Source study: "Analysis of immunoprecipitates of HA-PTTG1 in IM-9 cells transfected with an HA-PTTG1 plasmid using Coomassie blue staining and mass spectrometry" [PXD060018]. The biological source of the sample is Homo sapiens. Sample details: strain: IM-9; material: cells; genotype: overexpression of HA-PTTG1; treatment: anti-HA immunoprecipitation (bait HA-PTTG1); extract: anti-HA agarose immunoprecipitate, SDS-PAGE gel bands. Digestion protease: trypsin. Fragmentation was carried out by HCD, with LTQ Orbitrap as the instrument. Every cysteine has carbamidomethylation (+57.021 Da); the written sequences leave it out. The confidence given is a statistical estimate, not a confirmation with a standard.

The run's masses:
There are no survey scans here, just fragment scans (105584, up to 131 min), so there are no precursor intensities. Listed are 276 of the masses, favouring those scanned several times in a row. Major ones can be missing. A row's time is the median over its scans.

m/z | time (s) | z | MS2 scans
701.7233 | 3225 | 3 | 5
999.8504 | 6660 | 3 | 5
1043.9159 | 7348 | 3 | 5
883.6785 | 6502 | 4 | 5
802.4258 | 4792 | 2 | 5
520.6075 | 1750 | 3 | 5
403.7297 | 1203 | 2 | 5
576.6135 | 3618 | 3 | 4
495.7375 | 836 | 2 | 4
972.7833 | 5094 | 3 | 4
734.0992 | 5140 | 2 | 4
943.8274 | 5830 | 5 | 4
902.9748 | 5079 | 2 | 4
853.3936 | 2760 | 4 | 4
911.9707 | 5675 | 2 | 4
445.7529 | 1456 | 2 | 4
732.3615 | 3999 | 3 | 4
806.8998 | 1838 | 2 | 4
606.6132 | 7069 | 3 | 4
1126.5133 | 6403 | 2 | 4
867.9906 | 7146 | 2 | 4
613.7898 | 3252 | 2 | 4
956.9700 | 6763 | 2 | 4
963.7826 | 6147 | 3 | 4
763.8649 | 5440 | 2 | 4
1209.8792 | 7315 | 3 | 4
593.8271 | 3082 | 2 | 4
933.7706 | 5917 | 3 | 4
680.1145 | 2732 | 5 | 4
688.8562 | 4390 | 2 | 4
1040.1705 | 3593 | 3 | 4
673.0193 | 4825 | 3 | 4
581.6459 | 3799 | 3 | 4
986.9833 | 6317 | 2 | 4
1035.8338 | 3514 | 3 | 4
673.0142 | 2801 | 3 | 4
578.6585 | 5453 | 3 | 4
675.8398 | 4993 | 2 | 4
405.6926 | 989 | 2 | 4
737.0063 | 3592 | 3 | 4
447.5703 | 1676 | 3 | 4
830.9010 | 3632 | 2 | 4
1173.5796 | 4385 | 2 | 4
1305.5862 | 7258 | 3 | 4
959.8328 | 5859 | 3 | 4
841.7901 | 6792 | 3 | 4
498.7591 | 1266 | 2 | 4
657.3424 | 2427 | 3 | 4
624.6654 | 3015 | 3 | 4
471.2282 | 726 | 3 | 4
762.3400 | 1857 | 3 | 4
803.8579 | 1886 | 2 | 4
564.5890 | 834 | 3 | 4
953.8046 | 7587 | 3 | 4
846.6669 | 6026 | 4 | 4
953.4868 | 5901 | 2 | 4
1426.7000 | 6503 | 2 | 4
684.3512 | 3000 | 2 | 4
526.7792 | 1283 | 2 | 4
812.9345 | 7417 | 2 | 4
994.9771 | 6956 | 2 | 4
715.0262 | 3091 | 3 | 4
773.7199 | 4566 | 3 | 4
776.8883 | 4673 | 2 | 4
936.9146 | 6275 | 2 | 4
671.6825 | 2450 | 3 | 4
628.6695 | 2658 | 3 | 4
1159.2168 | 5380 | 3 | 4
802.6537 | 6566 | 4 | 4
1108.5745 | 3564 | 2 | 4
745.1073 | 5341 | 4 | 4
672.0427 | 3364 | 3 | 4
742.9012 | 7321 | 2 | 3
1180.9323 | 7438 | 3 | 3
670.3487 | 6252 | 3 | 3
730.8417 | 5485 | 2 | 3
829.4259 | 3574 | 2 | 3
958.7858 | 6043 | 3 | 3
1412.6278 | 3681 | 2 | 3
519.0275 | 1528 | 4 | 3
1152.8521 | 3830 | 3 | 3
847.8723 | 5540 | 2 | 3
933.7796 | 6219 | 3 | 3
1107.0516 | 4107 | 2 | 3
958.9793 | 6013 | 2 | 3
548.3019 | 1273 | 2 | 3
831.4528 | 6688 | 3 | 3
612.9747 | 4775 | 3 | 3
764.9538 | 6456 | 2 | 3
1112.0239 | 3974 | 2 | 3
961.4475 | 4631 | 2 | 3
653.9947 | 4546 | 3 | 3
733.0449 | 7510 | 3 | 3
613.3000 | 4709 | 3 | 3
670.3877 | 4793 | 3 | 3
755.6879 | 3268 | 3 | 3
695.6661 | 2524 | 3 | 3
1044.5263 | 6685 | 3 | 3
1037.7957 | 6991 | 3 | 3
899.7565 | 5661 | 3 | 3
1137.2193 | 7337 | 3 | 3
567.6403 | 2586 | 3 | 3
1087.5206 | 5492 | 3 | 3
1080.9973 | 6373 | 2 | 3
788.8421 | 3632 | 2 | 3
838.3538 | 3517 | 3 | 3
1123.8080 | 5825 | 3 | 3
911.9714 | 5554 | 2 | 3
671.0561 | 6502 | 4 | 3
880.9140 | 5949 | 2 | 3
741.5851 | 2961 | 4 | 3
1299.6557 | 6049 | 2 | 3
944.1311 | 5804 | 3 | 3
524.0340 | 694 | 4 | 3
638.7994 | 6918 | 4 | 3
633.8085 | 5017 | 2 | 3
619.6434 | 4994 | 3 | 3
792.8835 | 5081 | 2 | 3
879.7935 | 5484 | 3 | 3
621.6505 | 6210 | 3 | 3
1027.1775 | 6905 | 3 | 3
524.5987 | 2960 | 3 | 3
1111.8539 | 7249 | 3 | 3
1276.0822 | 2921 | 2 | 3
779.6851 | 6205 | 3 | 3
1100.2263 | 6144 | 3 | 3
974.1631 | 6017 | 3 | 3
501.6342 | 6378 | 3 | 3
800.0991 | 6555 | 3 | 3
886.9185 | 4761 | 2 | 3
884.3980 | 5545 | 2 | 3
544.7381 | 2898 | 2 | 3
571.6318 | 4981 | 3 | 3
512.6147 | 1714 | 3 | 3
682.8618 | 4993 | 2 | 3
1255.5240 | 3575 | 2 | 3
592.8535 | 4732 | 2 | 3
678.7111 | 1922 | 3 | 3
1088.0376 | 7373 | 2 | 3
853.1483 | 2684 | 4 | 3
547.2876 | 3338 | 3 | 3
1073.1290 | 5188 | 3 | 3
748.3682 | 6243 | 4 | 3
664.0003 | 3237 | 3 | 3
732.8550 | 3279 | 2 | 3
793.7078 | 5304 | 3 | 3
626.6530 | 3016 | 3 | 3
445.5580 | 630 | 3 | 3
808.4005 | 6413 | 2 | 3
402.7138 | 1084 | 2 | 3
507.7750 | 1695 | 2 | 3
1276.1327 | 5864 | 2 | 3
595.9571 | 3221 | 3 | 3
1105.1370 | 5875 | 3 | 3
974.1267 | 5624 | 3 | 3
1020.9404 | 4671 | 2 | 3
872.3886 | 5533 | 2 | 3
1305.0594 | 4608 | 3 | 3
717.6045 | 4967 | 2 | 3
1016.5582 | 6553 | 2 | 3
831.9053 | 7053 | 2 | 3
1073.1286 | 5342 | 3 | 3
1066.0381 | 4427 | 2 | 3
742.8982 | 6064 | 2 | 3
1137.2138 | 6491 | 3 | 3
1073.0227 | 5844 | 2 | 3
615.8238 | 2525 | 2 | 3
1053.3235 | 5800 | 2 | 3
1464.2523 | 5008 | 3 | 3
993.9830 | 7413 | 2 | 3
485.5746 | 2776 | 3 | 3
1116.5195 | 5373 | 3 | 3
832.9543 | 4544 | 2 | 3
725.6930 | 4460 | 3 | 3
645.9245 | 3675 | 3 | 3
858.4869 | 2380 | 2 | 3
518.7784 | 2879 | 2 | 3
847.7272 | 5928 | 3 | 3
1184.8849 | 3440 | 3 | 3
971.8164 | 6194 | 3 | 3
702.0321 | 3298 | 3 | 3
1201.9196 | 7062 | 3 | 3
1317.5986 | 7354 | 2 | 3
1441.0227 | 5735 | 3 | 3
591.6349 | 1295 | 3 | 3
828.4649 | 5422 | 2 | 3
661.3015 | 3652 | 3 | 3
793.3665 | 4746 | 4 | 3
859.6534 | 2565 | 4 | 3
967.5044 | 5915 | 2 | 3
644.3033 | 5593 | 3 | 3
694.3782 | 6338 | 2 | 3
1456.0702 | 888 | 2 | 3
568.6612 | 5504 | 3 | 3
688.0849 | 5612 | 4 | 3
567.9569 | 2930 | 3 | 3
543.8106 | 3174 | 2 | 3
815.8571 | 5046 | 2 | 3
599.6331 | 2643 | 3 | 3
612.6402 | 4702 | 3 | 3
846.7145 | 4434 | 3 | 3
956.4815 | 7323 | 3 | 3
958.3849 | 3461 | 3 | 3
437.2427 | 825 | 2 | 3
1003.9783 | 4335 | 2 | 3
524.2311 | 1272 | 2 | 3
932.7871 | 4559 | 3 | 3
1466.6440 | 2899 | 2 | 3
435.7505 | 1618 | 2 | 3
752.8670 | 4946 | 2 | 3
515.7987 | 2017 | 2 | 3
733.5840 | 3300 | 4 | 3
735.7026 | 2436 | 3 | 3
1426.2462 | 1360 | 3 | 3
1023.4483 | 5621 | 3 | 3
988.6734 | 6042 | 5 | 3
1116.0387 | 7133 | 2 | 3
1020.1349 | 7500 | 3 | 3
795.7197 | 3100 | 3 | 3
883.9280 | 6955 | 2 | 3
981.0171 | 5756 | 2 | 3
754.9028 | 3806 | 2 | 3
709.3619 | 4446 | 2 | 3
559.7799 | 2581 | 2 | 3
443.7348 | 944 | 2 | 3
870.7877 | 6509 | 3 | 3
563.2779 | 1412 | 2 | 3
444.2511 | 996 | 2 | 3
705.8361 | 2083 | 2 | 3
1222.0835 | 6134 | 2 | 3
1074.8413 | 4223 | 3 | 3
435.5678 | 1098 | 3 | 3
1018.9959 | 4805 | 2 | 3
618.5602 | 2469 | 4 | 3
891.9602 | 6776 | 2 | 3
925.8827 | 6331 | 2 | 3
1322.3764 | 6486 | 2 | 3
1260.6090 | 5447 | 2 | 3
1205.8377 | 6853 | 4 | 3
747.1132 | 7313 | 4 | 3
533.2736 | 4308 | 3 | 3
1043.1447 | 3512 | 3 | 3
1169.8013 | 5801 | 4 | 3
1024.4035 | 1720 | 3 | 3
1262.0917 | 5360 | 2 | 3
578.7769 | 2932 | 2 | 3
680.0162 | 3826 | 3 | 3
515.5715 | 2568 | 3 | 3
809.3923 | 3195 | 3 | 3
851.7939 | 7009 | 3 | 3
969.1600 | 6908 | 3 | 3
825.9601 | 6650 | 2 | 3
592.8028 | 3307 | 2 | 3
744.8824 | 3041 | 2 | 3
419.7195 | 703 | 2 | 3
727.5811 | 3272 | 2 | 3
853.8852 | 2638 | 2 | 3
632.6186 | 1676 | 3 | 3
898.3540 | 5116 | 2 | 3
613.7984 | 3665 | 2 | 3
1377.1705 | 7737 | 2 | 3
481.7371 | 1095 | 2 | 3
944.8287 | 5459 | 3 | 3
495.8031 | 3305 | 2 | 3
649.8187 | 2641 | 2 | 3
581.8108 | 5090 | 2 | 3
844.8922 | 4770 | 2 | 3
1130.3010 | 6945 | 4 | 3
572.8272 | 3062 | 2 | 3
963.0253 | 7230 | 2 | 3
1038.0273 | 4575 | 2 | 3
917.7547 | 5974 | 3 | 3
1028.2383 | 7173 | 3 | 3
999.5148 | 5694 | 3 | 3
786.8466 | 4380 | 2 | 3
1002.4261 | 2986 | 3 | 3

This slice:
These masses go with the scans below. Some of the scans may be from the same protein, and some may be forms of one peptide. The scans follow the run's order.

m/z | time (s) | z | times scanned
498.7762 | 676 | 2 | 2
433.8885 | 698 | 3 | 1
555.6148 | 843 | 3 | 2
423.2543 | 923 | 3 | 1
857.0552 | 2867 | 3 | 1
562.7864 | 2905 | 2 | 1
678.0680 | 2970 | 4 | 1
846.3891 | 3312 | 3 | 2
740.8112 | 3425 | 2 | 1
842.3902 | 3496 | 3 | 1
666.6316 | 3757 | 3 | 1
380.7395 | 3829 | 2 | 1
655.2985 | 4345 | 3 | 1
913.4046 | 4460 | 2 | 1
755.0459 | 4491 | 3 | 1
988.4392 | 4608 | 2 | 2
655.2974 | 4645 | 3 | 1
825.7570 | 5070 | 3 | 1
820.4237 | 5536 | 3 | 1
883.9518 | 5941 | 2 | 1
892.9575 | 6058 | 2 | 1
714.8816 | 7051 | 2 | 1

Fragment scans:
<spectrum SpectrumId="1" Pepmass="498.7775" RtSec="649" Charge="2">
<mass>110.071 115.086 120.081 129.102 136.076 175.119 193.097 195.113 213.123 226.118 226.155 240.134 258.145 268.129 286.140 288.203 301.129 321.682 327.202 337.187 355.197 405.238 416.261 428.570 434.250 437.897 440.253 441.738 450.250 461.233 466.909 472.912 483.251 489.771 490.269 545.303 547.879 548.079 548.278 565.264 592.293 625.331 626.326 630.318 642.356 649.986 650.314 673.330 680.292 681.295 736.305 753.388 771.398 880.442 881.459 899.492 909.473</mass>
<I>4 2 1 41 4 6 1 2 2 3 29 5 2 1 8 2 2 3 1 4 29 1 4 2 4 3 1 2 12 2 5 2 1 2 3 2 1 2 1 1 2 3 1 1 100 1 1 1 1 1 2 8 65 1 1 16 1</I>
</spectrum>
Explained peaks: 175.119 = y1; 226.155 = b2; 240.134 = int KE-H2O; 258.145 = int KE; 288.203 = y2; 321.682 = y5++; 327.202 = a3; 337.187 = b3-H2O; 355.197 = b3; 416.261 = y3; 441.738 = y7-NH3++; 450.250 = y7++; 489.771 = p-H2O++; 545.303 = y4; 625.331 = y5-NH3; 642.356 = y5; 753.388 = y6-H2O; 771.398 = y6; 899.492 = y7
Proposed peptide: PKEPEQLR
Confidence in the match: 0.99

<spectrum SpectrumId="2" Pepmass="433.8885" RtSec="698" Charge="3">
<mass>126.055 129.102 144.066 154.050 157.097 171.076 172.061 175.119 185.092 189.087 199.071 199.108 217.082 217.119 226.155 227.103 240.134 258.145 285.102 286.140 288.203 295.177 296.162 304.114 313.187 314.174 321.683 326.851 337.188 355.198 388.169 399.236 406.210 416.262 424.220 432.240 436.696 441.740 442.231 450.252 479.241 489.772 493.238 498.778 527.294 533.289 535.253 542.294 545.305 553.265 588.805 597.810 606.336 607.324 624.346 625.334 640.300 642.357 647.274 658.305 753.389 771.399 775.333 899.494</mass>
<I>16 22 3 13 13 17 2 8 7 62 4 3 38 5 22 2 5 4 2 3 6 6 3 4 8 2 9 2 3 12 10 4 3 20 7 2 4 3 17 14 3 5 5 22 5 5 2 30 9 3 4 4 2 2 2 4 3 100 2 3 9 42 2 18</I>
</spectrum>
Against scan 1, the neutral mass is about 303.10 Da heavier. Shared peaks include that scan's y2, y3, y4, y5, y5++, y6, y7 and y7++. Shifted by that mass: that scan's b3 to 658.305 (b6 here).
Explained peaks: 157.097 = int SP-CO; 175.119 = y1; 185.092 = int SP; 189.087 = a2; 199.071 = b2-H2O; 199.108 = int EP-CO; 217.082 = b2; 226.155 = int PK; 227.103 = int EP; 240.134 = int KE-H2O; 258.145 = int KE; 288.203 = y2; 295.177 = int SPK-H2O; 304.114 = b3; 313.187 = int SPK; 321.683 = y5++; 337.188 = int PKE-H2O; 355.198 = int PKE; 399.236 = y3-NH3; 416.262 = y3; 441.740 = y7-NH3++; 442.231 = int ESPK; 450.252 = y7++; 489.772 = y8-H2O++; 498.778 = y8++; 527.294 = y4-H2O; 533.289 = y9-H2O++; 542.294 = y9++; 545.305 = y4; 597.810 = y10-H2O++; 624.346 = y5-H2O; 625.334 = y5-NH3; 640.300 = b6-H2O; 642.357 = y5; 658.305 = b6; 753.389 = y6-H2O; 771.399 = y6; 899.494 = y7
Proposed peptide: SESPKEPEQLR
Confidence in the match: 0.99

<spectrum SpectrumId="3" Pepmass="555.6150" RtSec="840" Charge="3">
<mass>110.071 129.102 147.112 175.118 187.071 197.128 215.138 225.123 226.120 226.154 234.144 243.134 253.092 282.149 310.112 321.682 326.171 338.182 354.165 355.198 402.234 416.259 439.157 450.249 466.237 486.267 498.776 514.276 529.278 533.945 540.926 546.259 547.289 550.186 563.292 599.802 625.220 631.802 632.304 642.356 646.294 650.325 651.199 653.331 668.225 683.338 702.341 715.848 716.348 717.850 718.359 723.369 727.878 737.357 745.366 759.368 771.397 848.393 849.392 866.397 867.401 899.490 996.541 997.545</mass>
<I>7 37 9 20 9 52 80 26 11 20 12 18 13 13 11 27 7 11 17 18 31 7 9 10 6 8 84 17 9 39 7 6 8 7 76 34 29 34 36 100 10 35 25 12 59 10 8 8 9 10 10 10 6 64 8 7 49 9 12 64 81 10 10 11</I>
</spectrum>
Explained peaks: 175.118 = y1; 321.682 = y5++; 355.198 = int PKE; 416.259 = y3; 450.249 = y7++; 498.776 = y8++; 642.356 = y5; 650.325 = y11++; 771.397 = y6; 899.490 = y7; 996.541 = y8; 997.545 = y8 iso1
Proposed peptide: M[Oxidation]SKSESPKEPEQLR selected as M+3
Confidence in the match: 0.99

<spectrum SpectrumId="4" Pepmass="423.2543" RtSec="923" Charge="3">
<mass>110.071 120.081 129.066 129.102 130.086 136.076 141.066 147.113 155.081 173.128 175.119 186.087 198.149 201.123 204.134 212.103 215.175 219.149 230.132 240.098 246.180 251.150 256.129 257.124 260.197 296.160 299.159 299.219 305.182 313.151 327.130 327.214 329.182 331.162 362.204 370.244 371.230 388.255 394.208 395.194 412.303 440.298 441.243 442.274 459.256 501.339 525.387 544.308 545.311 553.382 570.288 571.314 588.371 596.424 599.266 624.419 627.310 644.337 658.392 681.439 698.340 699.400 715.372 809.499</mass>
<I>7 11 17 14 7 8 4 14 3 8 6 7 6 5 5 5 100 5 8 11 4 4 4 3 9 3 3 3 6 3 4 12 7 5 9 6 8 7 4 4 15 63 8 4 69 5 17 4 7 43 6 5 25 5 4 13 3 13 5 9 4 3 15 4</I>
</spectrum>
Explained peaks: 129.066 = int AG; 129.102 = y1-H2O; 130.086 = y1-NH3; 147.113 = y1; 155.081 = int PG; 186.087 = int GQ; 204.134 = y2; 230.132 = y5++; 256.129 = int PGT; 257.124 = int AGQ; 299.219 = a3; 305.182 = y3; 313.151 = int PGTG; 327.214 = b3; 362.204 = y4; 412.303 = a4; 440.298 = b4; 441.243 = y5-H2O; 459.256 = y5; 525.387 = a5; 553.382 = b5; 570.288 = y6-NH3; 596.424 = a6; 624.419 = b6; 627.310 = y7-NH3; 644.337 = y7; 681.439 = b7; 698.340 = y8-NH3; 715.372 = y8; 809.499 = b8
Proposed peptide: RAVLIAGQPGTGK
Confidence in the match: 0.99

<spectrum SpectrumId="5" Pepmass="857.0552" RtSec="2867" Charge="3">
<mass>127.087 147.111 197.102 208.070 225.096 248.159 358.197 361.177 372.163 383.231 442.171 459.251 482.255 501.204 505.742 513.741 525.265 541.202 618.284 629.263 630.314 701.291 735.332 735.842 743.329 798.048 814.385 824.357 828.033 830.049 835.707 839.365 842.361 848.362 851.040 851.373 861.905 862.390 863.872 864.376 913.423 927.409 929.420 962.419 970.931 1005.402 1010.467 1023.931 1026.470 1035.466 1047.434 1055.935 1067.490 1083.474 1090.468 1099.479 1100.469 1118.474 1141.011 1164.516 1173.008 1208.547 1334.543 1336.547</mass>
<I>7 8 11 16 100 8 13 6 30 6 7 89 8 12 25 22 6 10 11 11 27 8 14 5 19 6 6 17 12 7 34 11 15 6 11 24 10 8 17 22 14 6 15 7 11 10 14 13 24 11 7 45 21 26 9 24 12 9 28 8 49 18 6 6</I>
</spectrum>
Explained peaks: 147.111 = y1; 197.102 = a2; 225.096 = b2; 248.159 = y2; 372.163 = b3; 459.251 = y4; 501.204 = b4; 618.284 = y10++; 629.263 = b5; 828.033 = y20+++; 835.707 = p-CH4SO+++; 851.040 = p-H2O+++; 851.373 = p-NH3+++; 861.905 = y15++; 962.419 = y16-NH3++; 970.931 = y16++; 1005.402 = b8; 1026.470 = y17-NH3++; 1047.434 = b17-NH3++; 1055.935 = b17++; 1067.490 = y18-CH4SO++; 1090.468 = y18-H2O++; 1099.479 = y18++; 1100.469 = b9-H2O; 1118.474 = b9; 1141.011 = y19-CH4SO++; 1164.516 = y19-NH3++; 1173.008 = y19++; 1334.543 = b11
Proposed peptide: SHFEQW[Dioxidation]GTLTDCVVM[Oxidation]RDPNTK
Confidence in the match: 0.90

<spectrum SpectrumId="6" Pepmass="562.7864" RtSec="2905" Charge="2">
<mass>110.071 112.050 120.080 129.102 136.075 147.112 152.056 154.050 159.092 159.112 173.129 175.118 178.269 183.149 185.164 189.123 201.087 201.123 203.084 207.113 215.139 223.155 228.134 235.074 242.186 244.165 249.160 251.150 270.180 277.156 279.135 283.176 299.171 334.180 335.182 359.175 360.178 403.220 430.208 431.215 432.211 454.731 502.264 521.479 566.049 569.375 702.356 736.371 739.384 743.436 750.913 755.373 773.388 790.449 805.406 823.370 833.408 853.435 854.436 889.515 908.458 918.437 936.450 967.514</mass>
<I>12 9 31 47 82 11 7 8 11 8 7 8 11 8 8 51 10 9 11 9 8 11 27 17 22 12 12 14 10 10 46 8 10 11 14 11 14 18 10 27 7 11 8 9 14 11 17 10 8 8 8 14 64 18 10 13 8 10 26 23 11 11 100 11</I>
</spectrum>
Explained peaks: 136.075 = imm. Y; 189.123 = y2; 502.264 = b4; 702.356 = b6; 755.373 = b7-H2O; 773.388 = b7; 908.458 = a8; 918.437 = b8-H2O; 936.450 = b8
Proposed peptide: MKEIAEAYLG
Confidence in the match: 0.60

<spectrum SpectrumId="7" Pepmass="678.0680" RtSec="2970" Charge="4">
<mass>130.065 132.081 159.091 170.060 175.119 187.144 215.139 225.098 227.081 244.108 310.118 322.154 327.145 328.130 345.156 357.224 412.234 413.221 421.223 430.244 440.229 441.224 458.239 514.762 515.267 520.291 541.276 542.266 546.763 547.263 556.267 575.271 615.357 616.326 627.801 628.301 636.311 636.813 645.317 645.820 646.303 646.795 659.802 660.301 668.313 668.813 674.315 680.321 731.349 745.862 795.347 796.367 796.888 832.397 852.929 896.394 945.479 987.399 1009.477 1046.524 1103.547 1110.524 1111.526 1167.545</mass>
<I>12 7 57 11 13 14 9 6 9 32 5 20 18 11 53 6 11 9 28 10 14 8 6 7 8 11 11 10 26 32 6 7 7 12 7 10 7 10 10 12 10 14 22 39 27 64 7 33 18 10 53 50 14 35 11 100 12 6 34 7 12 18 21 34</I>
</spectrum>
Explained peaks: 159.091 = imm. W; 175.119 = y1; 225.098 = b2; 615.357 = y5; 745.862 = y12++; 852.929 = y14++; 987.399 = b8-H2O
Proposed peptide: SHFEQW[Dioxidation]GTLTDCVVMRDPNTKR
Confidence in the match: 0.35

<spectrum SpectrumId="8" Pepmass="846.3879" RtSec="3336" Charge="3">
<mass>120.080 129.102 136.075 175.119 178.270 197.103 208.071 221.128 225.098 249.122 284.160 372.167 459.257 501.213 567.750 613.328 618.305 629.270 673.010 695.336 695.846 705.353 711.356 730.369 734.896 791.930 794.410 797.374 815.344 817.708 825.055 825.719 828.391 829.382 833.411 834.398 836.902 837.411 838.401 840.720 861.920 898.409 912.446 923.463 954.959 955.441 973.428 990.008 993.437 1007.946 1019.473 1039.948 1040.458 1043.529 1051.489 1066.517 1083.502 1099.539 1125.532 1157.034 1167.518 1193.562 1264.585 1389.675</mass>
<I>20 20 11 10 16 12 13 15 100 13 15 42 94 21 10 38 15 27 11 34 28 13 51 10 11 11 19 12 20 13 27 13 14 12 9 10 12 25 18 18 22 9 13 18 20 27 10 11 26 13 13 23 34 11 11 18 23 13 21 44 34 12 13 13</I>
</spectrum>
Against scan 5, the neutral mass is about 32.00 Da lighter. Shared peaks include that scan's b2, b3, b4, b5, y4 and y15++. Shifted by that mass, divided by the ion's charge: scan 5's b17++ to 1039.948, y18++ to 1083.502.
Explained peaks: 120.080 = imm. F; 129.102 = y1-H2O; 197.103 = a2; 221.128 = y4-H2O++; 225.098 = b2; 372.167 = b3; 459.257 = y4; 501.213 = b4; 618.305 = y10++; 629.270 = b5; 815.344 = b6; 825.055 = p-CH4SO+++; 833.411 = y14++; 840.720 = p-NH3+++; 861.920 = y15++; 954.959 = y16++; 973.428 = b8; 1039.948 = b17++; 1040.458 = b17++ iso1; 1083.502 = y18++; 1157.034 = y19++
Proposed peptide: SHFEQWGTLTDCVVM[Oxidation]RDPNTK
Confidence in the match: 0.90

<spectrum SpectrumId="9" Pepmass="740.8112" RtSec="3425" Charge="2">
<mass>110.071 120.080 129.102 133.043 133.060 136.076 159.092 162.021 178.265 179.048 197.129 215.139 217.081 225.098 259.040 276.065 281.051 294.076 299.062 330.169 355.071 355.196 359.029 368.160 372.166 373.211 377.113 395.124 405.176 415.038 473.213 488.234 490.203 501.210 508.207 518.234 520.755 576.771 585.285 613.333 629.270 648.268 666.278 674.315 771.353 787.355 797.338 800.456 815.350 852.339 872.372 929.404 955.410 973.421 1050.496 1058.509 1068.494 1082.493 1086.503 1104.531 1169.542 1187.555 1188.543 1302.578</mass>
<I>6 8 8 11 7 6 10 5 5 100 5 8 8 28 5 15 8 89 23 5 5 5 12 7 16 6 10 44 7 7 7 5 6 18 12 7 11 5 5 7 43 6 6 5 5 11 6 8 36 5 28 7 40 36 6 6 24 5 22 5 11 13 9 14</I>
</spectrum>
Against scan 8, this peptide measures about 1056.53 Da lighter. The peaks in common include that scan's b2, b3, b4, b5, b6 and b8.
Explained peaks: 110.071 = imm. H; 120.080 = imm. F; 133.043 = imm. C(cam); 159.092 = imm. W; 179.048 = y1; 197.129 = int TL-H2O; 215.139 = int TL; 217.081 = int TD; 225.098 = b2; 276.065 = y2-H2O; 294.076 = y2; 330.169 = int LTD; 372.166 = b3; 373.211 = int GTLT; 377.113 = y3-H2O; 395.124 = y3; 405.176 = int FEQ; 473.213 = a4; 490.203 = y4-H2O; 501.210 = b4; 508.207 = y4; 629.270 = b5; 648.268 = y6-H2O; 666.278 = y6; 787.355 = a6; 797.338 = b6-H2O; 815.350 = b6; 872.372 = b7; 955.410 = b8-H2O; 973.421 = b8; 1058.509 = a9; 1068.494 = b9-H2O; 1086.503 = b9; 1169.542 = b10-H2O; 1187.555 = b10; 1302.578 = b11
Proposed peptide: SHFEQWGTLTDC
Confidence in the match: 0.99

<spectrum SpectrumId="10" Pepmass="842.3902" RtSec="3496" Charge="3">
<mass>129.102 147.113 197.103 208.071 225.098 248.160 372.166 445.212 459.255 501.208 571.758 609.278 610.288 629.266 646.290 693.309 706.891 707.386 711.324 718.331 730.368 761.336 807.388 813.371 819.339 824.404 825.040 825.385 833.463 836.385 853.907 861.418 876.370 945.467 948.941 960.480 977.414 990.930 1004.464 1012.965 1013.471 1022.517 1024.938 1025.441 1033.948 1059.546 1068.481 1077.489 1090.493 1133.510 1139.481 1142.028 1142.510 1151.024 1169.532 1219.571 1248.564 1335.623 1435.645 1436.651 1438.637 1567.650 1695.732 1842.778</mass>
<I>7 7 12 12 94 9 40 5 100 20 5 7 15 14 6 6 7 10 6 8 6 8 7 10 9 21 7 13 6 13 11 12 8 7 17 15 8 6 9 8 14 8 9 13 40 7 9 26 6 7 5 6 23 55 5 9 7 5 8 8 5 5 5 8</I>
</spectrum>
Compared with scan 8, this peptide measures about 11.99 Da lighter. Shared peaks include that scan's b2, b3, b4, b5 and y4. Shifted by that mass, divided by the ion's charge: scan 8's b17++ to 1033.948, y16++ to 948.941, y18++ to 1077.489, y19++ to 1151.024.
Explained peaks: 129.102 = y1-H2O; 147.113 = y1; 197.103 = a2; 225.098 = b2; 248.160 = y2; 372.166 = b3; 459.255 = y4; 501.208 = b4; 610.288 = y10++; 629.266 = b5; 718.331 = y12++; 730.368 = y6; 813.371 = y20+++; 819.339 = b6; 825.385 = y14++; 836.385 = p-H2O+++; 853.907 = y15++; 861.418 = y7; 876.370 = b7; 948.941 = y16++; 960.480 = y8; 977.414 = b8; 1004.464 = y17-NH3++; 1012.965 = y17++; 1013.471 = y17++ iso1; 1024.938 = b17-H2O++; 1025.441 = b17-NH3++; 1033.948 = b17++; 1059.546 = y9; 1068.481 = y18-H2O++; 1077.489 = y18++; 1090.493 = b9; 1139.481 = b19++; 1142.028 = y19-H2O++; 1142.510 = y19-NH3++; 1151.024 = y19++; 1219.571 = y10; 1435.645 = y12; 1436.651 = y12 iso1
Proposed peptide: SHFEQW[Trp->Kynurenin]GTLTDCVVMRDPNTK
Confidence in the match: 0.90

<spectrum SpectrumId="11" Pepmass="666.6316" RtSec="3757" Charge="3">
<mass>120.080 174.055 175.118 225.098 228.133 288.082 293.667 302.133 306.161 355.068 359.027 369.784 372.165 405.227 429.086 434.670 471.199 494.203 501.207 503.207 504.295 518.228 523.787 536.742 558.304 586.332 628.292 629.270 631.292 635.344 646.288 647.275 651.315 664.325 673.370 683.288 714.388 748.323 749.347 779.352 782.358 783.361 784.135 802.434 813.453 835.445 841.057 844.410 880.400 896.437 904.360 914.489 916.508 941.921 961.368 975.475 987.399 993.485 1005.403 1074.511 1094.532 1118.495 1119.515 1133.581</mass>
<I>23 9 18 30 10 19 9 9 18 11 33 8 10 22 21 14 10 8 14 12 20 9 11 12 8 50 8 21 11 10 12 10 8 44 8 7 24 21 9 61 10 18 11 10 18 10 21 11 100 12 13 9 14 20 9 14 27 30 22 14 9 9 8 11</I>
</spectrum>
Compared with scan 9, this peptide measures about 517.27 Da heavier. Shared peaks include scan 9's b2, b3, b4 and b5.
Explained peaks: 120.080 = imm. F; 175.118 = y1; 225.098 = b2; 306.161 = y2; 372.165 = b3; 405.227 = y3; 494.203 = b8-H2O++; 501.207 = b4; 503.207 = b8++; 504.295 = y4; 629.270 = b5; 664.325 = y5; 749.347 = y12++; 779.352 = y6; 880.400 = y7; 904.360 = b7; 975.475 = y8-H2O; 987.399 = b8-H2O; 993.485 = y8; 1005.403 = b8; 1094.532 = y9; 1118.495 = b9
Proposed peptide: SHFEQW[Dioxidation]GTLTDCVVMR
Confidence in the match: 0.90

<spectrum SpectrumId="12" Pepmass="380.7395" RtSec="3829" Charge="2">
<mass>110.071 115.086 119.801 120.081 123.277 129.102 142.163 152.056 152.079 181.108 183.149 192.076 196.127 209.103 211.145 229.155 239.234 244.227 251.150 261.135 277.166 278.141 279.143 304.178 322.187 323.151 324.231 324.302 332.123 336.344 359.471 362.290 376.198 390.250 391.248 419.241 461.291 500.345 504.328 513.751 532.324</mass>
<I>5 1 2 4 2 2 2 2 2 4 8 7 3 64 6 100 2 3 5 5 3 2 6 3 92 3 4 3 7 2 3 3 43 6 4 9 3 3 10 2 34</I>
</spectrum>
Explained peaks: 110.071 = imm. H; 211.145 = y2-H2O; 229.155 = y2; 251.150 = b2; 324.231 = int IPL; 461.291 = b4; 504.328 = a5; 532.324 = b5
Proposed peptide: HIPLALP
Confidence in the match: 0.75

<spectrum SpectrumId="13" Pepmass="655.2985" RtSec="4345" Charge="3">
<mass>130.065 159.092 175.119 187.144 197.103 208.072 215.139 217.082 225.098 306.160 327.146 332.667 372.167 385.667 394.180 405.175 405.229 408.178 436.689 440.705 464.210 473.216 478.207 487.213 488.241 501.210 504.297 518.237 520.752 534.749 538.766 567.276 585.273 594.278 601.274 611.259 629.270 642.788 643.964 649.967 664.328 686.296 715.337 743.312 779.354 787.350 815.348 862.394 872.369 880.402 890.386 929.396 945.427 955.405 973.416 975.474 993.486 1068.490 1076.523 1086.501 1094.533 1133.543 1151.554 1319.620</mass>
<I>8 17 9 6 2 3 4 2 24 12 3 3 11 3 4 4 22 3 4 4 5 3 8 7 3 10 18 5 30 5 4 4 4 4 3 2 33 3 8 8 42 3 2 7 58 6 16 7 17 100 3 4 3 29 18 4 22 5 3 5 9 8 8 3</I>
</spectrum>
Against scan 8, the neutral mass is about 573.27 Da lighter. Recurring here: that scan's b2, b3, b4 and b5.
Explained peaks: 159.092 = imm. W; 175.119 = y1; 187.144 = int TL-CO; 197.103 = a2; 215.139 = int TL; 225.098 = b2; 306.160 = y2; 332.667 = y5++; 372.167 = b3; 405.175 = int FEQ; 405.229 = y3; 473.216 = a4; 488.241 = y8++; 501.210 = b4; 504.297 = y4; 538.766 = y9++; 567.276 = y10++; 601.274 = a5; 611.259 = b5-H2O; 629.270 = b5; 664.328 = y5; 779.354 = y6; 862.394 = y7; 975.474 = y8; 1076.523 = y9; 1133.543 = y10
Proposed peptide: SHFEQW[Oxidation]GTLT[Dehydrated]DCVVMR
Confidence in the match: 0.90

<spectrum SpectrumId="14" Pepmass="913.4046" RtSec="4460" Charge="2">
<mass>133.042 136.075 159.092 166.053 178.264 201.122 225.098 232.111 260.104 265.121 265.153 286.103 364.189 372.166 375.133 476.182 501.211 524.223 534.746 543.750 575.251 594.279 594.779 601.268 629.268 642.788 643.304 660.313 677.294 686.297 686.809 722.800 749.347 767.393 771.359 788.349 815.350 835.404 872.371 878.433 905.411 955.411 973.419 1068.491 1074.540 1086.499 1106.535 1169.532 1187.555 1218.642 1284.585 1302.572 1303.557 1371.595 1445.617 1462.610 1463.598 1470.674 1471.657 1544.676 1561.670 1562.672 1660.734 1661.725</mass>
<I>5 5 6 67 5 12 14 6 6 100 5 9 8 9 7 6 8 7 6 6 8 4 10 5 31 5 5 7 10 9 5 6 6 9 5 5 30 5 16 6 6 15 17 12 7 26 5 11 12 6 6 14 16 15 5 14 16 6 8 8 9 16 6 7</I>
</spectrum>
Compared with scan 8, this peptide measures about 711.35 Da lighter. The peaks in common include that scan's b2, b3, b4, b5, b6 and b8.
Explained peaks: 133.042 = imm. C(cam); 159.092 = imm. W; 166.053 = y1; 201.122 = y2-CH4SO; 225.098 = b2; 232.111 = int CV-CO; 260.104 = int CV; 265.121 = y2; 364.189 = y3; 372.166 = b3; 375.133 = int DCV; 476.182 = int TDCV; 501.211 = b4; 524.223 = y4; 534.746 = b9-H2O++; 543.750 = b9++; 575.251 = y5-CH4SO; 594.279 = b10++; 629.268 = b5; 642.788 = b11-H2O++; 722.800 = b12-H2O++; 815.350 = b6; 872.371 = b7; 955.411 = b8-H2O; 973.419 = b8; 1068.491 = b9-H2O; 1086.499 = b9; 1169.532 = b10-H2O; 1187.555 = b10; 1302.572 = b11; 1462.610 = b12; 1561.670 = b13; 1562.672 = b13 iso1; 1660.734 = b14; 1661.725 = b14 iso1
Proposed peptide: SHFEQWGTLTDCVVM[Oxidation]
Confidence in the match: 0.90

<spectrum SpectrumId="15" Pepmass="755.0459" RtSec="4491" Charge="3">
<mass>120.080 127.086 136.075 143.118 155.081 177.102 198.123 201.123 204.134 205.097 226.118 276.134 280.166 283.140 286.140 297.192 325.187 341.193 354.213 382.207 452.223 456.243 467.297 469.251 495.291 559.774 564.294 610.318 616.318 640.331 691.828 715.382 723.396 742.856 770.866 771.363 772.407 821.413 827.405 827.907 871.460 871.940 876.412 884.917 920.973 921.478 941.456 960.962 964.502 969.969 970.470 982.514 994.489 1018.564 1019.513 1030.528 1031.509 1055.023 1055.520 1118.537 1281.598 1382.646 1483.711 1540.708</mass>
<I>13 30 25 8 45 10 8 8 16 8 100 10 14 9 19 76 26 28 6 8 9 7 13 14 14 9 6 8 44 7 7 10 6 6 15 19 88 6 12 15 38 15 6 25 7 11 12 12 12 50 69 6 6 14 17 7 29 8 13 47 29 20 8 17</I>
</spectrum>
Explained peaks: 120.080 = imm. F; 127.086 = a2; 136.075 = imm. Y; 155.081 = b2; 198.123 = a3; 204.134 = y2; 226.118 = b3; 276.134 = int FQ; 286.140 = int GID; 297.192 = a4; 325.187 = b4; 341.193 = y3; 354.213 = a5; 382.207 = b5; 452.223 = y4-NH3; 467.297 = a6; 469.251 = y4; 495.291 = b6; 559.774 = y10++; 610.318 = b7; 616.318 = y5; 691.828 = y12++; 715.382 = y6; 723.396 = b8; 770.866 = y14++; 771.363 = y14++ iso1; 772.407 = y7; 827.405 = y15++; 827.907 = y15++ iso1; 876.412 = y16-NH3++; 884.917 = y16++; 941.456 = y17++; 960.962 = y18-H2O++; 964.502 = b11-H2O; 969.969 = y18++; 970.470 = y18++ iso1; 982.514 = b11; 1019.513 = y19++; 1031.509 = y9; 1055.023 = y20++; 1055.520 = y20++ iso1; 1118.537 = y10; 1281.598 = y11; 1382.646 = y12; 1540.708 = y14
Proposed peptide: GPAVGIDLGTTYSCVGVFQHGK
Confidence in the match: 0.99

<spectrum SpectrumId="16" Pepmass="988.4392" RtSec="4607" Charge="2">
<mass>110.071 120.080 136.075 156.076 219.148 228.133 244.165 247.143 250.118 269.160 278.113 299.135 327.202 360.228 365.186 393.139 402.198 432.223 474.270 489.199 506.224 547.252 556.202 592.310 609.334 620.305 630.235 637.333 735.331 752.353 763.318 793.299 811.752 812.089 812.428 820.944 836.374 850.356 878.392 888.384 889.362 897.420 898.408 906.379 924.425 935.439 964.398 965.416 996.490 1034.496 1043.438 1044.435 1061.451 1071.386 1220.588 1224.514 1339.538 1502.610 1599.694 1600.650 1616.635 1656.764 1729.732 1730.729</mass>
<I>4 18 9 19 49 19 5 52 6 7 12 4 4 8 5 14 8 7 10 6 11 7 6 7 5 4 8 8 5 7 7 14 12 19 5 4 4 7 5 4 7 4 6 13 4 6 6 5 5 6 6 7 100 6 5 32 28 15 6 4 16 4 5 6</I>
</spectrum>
Explained peaks: 110.071 = imm. H; 120.080 = imm. F; 136.075 = imm. Y; 156.076 = y1; 219.148 = a2; 228.133 = int IN; 247.143 = b2; 250.118 = int NY-CO; 269.160 = y2; 278.113 = int NY; 299.135 = int PNS; 327.202 = int VIN; 360.228 = b3; 393.139 = int NYD; 432.223 = y3; 474.270 = b4; 506.224 = int INYD; 547.252 = y4; 556.202 = int NYDY; 609.334 = a5; 620.305 = b5-NH3; 630.235 = int PNSSED; 637.333 = b5; 735.331 = b6-NH3; 752.353 = b6; 763.318 = y6; 850.356 = y7; 897.420 = b7-H2O; 964.398 = y8; 1043.438 = y9-H2O; 1044.435 = y9-H2O iso1; 1061.451 = y9; 1224.514 = y10; 1339.538 = y11; 1502.610 = y12; 1616.635 = y13; 1729.732 = y14; 1730.729 = y14 iso1
Proposed peptide: FVINYDYPNSSEDYIH
Confidence in the match: 0.99

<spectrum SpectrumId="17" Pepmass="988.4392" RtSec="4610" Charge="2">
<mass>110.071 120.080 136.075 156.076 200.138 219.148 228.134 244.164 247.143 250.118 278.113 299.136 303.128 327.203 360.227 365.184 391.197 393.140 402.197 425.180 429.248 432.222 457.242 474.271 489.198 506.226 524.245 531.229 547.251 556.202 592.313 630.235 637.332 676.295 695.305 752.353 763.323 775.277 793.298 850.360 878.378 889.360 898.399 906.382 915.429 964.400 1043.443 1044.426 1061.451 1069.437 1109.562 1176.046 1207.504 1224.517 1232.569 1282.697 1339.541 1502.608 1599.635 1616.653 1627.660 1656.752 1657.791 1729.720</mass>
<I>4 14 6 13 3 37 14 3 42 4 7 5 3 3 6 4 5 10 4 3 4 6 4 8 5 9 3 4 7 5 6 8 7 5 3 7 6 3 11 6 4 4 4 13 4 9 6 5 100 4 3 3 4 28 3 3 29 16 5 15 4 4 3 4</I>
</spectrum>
Same precursor as scan 16 and at about the same time. Shared peaks include that scan's y7, y8, y9, y10, y11, y12, y13 and y14.
Explained peaks: 110.071 = imm. H; 120.080 = imm. F; 136.075 = imm. Y; 156.076 = y1; 200.138 = int IN-CO; 219.148 = a2; 228.134 = int IN; 247.143 = b2; 250.118 = int NY-CO; 278.113 = int NY; 299.136 = int PNS; 327.203 = int VIN; 360.227 = b3; 391.197 = int INY; 393.140 = int NYD; 432.222 = y3; 457.242 = b4-NH3; 474.271 = b4; 506.226 = int INYD; 531.229 = y9++; 547.251 = y4; 556.202 = int NYDY; 630.235 = int PNSSED; 637.332 = b5; 676.295 = y5; 752.353 = b6; 763.323 = y6; 850.360 = y7; 898.399 = b7-NH3; 906.382 = y15-NH3++; 915.429 = b7; 964.400 = y8; 1043.443 = y9-H2O; 1044.426 = y9-NH3; 1061.451 = y9; 1207.504 = y10-NH3; 1224.517 = y10; 1339.541 = y11; 1502.608 = y12; 1599.635 = y13-NH3; 1616.653 = y13; 1729.720 = y14
Proposed peptide: FVINYDYPNSSEDYIH
Confidence in the match: 0.99

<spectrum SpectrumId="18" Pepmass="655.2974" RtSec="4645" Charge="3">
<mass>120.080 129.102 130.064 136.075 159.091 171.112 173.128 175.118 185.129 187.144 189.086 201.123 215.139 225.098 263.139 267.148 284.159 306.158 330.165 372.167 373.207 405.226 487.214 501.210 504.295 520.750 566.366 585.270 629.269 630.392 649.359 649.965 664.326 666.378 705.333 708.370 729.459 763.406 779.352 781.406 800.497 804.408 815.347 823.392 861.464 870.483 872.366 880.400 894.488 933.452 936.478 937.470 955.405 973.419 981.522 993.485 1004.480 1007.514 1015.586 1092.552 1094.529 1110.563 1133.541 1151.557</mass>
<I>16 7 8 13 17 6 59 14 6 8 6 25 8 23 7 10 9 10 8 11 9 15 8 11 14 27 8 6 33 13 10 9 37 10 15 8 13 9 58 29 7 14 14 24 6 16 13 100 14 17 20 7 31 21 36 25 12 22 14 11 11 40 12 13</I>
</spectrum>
Explained peaks: none
Proposed peptide: no reliable match

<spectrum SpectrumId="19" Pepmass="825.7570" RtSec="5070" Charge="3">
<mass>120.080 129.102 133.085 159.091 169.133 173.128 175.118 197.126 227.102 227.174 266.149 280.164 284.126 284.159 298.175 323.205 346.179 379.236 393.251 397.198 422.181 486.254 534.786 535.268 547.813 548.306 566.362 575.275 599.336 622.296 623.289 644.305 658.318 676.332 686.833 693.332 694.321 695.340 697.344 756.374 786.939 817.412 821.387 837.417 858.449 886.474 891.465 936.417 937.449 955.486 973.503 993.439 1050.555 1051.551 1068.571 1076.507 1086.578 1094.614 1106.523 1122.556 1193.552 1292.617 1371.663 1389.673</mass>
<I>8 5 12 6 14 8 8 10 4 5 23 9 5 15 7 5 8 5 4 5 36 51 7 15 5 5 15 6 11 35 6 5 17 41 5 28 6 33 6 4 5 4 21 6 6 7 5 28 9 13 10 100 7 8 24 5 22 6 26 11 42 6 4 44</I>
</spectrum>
Explained peaks: 169.133 = int PV-CO; 175.118 = y1; 197.126 = int PV; 266.149 = int PVS-H2O; 280.164 = int PLS-H2O; 284.159 = int PVS; 298.175 = int PLS; 346.179 = b3; 422.181 = y3; 535.268 = y4; 622.296 = y5; 658.318 = b6-H2O; 676.332 = b6; 686.833 = y13-NH3++; 693.332 = y6; 695.340 = y13++; 821.387 = y7; 886.474 = b8; 891.465 = y17-H2O++; 936.417 = y8; 955.486 = b9-H2O; 973.503 = b9; 993.439 = y9; 1068.571 = b10-H2O; 1086.578 = b10; 1106.523 = y10; 1193.552 = y11; 1292.617 = y12; 1371.663 = y13-H2O; 1389.673 = y13
Proposed peptide: VVM[Oxidation]TQTPLSLPVSLGDQASISCR
Confidence in the match: 0.99

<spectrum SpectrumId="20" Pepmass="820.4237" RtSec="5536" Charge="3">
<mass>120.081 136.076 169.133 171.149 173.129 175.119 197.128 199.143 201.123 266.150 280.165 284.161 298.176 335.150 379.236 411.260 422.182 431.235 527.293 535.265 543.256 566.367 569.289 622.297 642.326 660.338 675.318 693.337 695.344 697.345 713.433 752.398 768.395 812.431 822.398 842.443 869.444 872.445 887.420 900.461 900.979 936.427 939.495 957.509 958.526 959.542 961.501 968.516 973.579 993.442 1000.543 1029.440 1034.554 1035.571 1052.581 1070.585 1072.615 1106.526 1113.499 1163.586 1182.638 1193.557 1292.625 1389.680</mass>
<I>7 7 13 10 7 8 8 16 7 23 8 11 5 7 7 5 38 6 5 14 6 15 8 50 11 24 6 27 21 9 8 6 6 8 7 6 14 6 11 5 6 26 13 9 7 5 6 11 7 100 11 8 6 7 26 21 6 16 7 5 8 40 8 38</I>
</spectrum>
Against scan 19, the neutral mass is about 16.00 Da lighter. The peaks in common include scan 19's y6, y8, y9, y10, y11, y12, y13 and y13++. Shifted by that mass: that scan's b6 to 660.338, b9 to 957.509, b10 to 1070.585.
Explained peaks: 169.133 = int PV-CO; 171.149 = a2; 173.129 = int LS-CO; 175.119 = y1; 197.128 = int PV; 199.143 = b2; 201.123 = int LS; 266.150 = int PVS-H2O; 280.165 = int PLS-H2O; 284.161 = int PVS; 298.176 = int PLS; 335.150 = y2; 411.260 = int PLSL; 422.182 = y3; 431.235 = b4; 535.265 = y4; 569.289 = int PVSLGD; 622.297 = y5; 642.326 = b6-H2O; 660.338 = b6; 675.318 = y6-H2O; 693.337 = y6; 695.344 = y13++; 936.427 = y8; 939.495 = b9-H2O; 957.509 = b9; 993.442 = y9; 1052.581 = b10-H2O; 1070.585 = b10; 1106.526 = y10; 1193.557 = y11; 1292.625 = y12; 1389.680 = y13
Proposed peptide: VVMTQTPLSLPVSLGDQASISCR
Confidence in the match: 0.99

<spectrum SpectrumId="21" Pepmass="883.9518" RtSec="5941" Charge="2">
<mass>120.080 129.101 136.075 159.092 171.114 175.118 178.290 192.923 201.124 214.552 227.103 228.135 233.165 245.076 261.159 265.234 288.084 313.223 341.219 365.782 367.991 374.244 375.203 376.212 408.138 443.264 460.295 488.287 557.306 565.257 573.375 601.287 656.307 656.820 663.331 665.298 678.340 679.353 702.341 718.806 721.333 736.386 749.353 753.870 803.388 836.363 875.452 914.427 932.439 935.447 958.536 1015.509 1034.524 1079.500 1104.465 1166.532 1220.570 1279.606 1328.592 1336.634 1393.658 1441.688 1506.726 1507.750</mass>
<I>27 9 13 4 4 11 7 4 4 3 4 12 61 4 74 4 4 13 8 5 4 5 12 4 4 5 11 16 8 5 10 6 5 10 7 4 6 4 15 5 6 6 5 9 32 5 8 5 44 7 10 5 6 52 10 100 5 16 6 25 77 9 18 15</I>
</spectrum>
Explained peaks: 120.080 = imm. F; 171.114 = int IG; 175.118 = y1; 201.124 = int LS; 228.135 = int IGG; 233.165 = a2; 261.159 = b2; 341.219 = int IGGL; 374.244 = b3; 375.203 = int FIGG; 460.295 = a5; 488.287 = b5; 601.287 = y5; 702.341 = y6; 753.870 = y14++; 803.388 = y7; 914.427 = y8-H2O; 932.439 = y8; 1079.500 = y9; 1166.532 = y10; 1279.606 = y11; 1336.634 = y12; 1393.658 = y13; 1506.726 = y14
Proposed peptide: LFIGGLSFETTD[Dehydrated]ESLR
Confidence in the match: 0.50
Not ruled out: LFIGGLSFETTDE[Dehydrated]SLR, 0.20; LFIGGLSFETTDES[Dehydrated]LR, 0.15

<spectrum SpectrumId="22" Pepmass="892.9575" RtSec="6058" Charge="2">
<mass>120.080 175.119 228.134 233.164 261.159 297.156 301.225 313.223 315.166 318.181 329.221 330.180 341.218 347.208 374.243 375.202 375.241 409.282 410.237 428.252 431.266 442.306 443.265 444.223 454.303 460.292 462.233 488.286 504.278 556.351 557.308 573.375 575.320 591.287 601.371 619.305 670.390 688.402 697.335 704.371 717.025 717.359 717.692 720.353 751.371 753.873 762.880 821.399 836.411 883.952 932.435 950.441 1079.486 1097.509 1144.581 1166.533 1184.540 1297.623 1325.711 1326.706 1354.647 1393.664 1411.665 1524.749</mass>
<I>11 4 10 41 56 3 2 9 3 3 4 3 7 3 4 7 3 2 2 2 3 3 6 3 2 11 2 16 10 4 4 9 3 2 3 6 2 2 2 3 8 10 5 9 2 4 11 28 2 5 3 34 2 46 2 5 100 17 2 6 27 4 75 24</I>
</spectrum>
Explained peaks: 120.080 = imm. F; 175.119 = y1; 228.134 = int IGG; 233.164 = a2; 261.159 = b2; 315.166 = int GGLS; 318.181 = int FIG; 341.218 = int IGGL; 374.243 = b3; 375.202 = int FIGG; 431.266 = b4; 460.292 = a5; 488.286 = b5; 504.278 = y4; 573.375 = a6; 601.371 = b6; 619.305 = y5; 670.390 = b7-H2O; 688.402 = b7; 697.335 = y13-H2O++; 720.353 = y6; 753.873 = y14-H2O++; 762.880 = y14++; 821.399 = y7; 836.411 = y15++; 883.952 = p-H2O++; 932.435 = y8-H2O; 950.441 = y8; 1097.509 = y9; 1166.533 = y10-H2O; 1184.540 = y10; 1297.623 = y11; 1354.647 = y12; 1393.664 = y13-H2O; 1411.665 = y13; 1524.749 = y14
Proposed peptide: LFIGGLSFETTDESLR
Confidence in the match: 0.99

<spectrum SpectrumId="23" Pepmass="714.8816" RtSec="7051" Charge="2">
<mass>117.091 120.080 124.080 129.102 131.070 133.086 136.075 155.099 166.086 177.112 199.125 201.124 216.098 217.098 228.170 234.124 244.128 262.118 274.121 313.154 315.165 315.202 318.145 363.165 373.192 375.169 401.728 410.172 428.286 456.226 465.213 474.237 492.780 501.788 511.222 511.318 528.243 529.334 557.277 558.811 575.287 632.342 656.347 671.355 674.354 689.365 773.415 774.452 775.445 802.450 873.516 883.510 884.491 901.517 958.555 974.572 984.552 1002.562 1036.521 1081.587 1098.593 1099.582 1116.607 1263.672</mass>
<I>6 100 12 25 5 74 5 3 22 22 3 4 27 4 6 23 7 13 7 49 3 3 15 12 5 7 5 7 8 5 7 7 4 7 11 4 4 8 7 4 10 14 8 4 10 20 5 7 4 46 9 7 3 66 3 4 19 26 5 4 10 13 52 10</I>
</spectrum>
Explained peaks: 120.080 = imm. F; 166.086 = y1; 201.124 = int SL; 216.098 = int TN; 228.170 = b2; 234.124 = int NF-CO; 262.118 = int NF; 274.121 = int CL; 313.154 = y2; 315.165 = int VTN; 315.202 = b3; 363.165 = int TNF; 373.192 = int CLV; 375.169 = int LTC; 401.728 = b7++; 410.172 = y3-NH3; 428.286 = b4; 474.237 = int TCLV; 492.780 = b9-H2O++; 501.788 = b9++; 511.222 = y4-NH3; 511.318 = b5-H2O; 528.243 = y4; 529.334 = b5; 558.811 = b10++; 632.342 = b11++; 671.355 = b6-H2O; 689.365 = b6; 774.452 = a7; 802.450 = b7; 873.516 = a8; 883.510 = b8-H2O; 884.491 = b8-NH3; 901.517 = b8; 974.572 = a9; 984.552 = b9-H2O; 1002.562 = b9; 1098.593 = b10-H2O; 1099.582 = b10-NH3; 1116.607 = b10; 1263.672 = b11
Proposed peptide: KVSLTCLVTNFF
Confidence in the match: 0.99

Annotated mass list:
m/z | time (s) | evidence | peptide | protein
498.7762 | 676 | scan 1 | PKEPEQLR | HNRNPA1 (or a close relative)
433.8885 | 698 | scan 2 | SESPKEPEQLR | HNRNPA1 (or a close relative)
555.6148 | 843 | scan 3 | M[Oxidation]SKSESPKEPEQLR selected as M+3 | HNRNPA1 (or a close relative)
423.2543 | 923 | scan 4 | RAVLIAGQPGTGK | RUVBL2
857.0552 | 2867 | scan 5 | SHFEQW[Dioxidation]GTLTDCVVM[Oxidation]RDPNTK | HNRNPA1 (or a close relative)
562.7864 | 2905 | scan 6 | MKEIAEAYLG (uncertain) | HSPA8 (or a close relative), if the peptide is right
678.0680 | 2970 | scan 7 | SHFEQW[Dioxidation]GTLTDCVVMRDPNTKR (only a guess) | HNRNPA1 (or a close relative), if the peptide is right
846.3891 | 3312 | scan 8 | SHFEQWGTLTDCVVM[Oxidation]RDPNTK | HNRNPA1 (or a close relative)
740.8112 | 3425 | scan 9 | SHFEQWGTLTDC | HNRNPA1 (or a close relative)
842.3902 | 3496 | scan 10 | SHFEQW[Trp->Kynurenin]GTLTDCVVMRDPNTK | HNRNPA1 (or a close relative)
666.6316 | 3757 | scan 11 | SHFEQW[Dioxidation]GTLTDCVVMR | HNRNPA1 (or a close relative)
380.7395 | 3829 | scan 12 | HIPLALP (uncertain) | RASAL2, if the peptide is right
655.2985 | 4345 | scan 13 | SHFEQW[Oxidation]GTLT[Dehydrated]DCVVMR | HNRNPA1 (or a close relative)
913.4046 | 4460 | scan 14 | SHFEQWGTLTDCVVM[Oxidation] | HNRNPA1 (or a close relative)
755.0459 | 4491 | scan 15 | GPAVGIDLGTTYSCVGVFQHGK | HSPA8
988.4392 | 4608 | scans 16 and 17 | FVINYDYPNSSEDYIH | DDX5
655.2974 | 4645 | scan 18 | unassigned | -
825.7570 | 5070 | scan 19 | VVM[Oxidation]TQTPLSLPVSLGDQASISCR | -
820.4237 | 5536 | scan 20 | VVMTQTPLSLPVSLGDQASISCR | -
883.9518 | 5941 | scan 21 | LFIGGLSFETTD[Dehydrated]ESLR (site uncertain) | HNRNPA1 (or a close relative)
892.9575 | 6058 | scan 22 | LFIGGLSFETTDESLR | HNRNPA1 (or a close relative)
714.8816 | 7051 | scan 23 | KVSLTCLVTNFF | -

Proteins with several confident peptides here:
- Scans 1, 2, 3, 5, 8, 9, 10, 11, 13, 14, 21 and 22: 8 peptides of Heterogeneous nuclear ribonucleoprotein A1 (HNRNPA1, P09651). These scans cover residues 1-14 and 16-52 of its 372 residues. Each could also come from a close relative. Scan 7 may belong here too.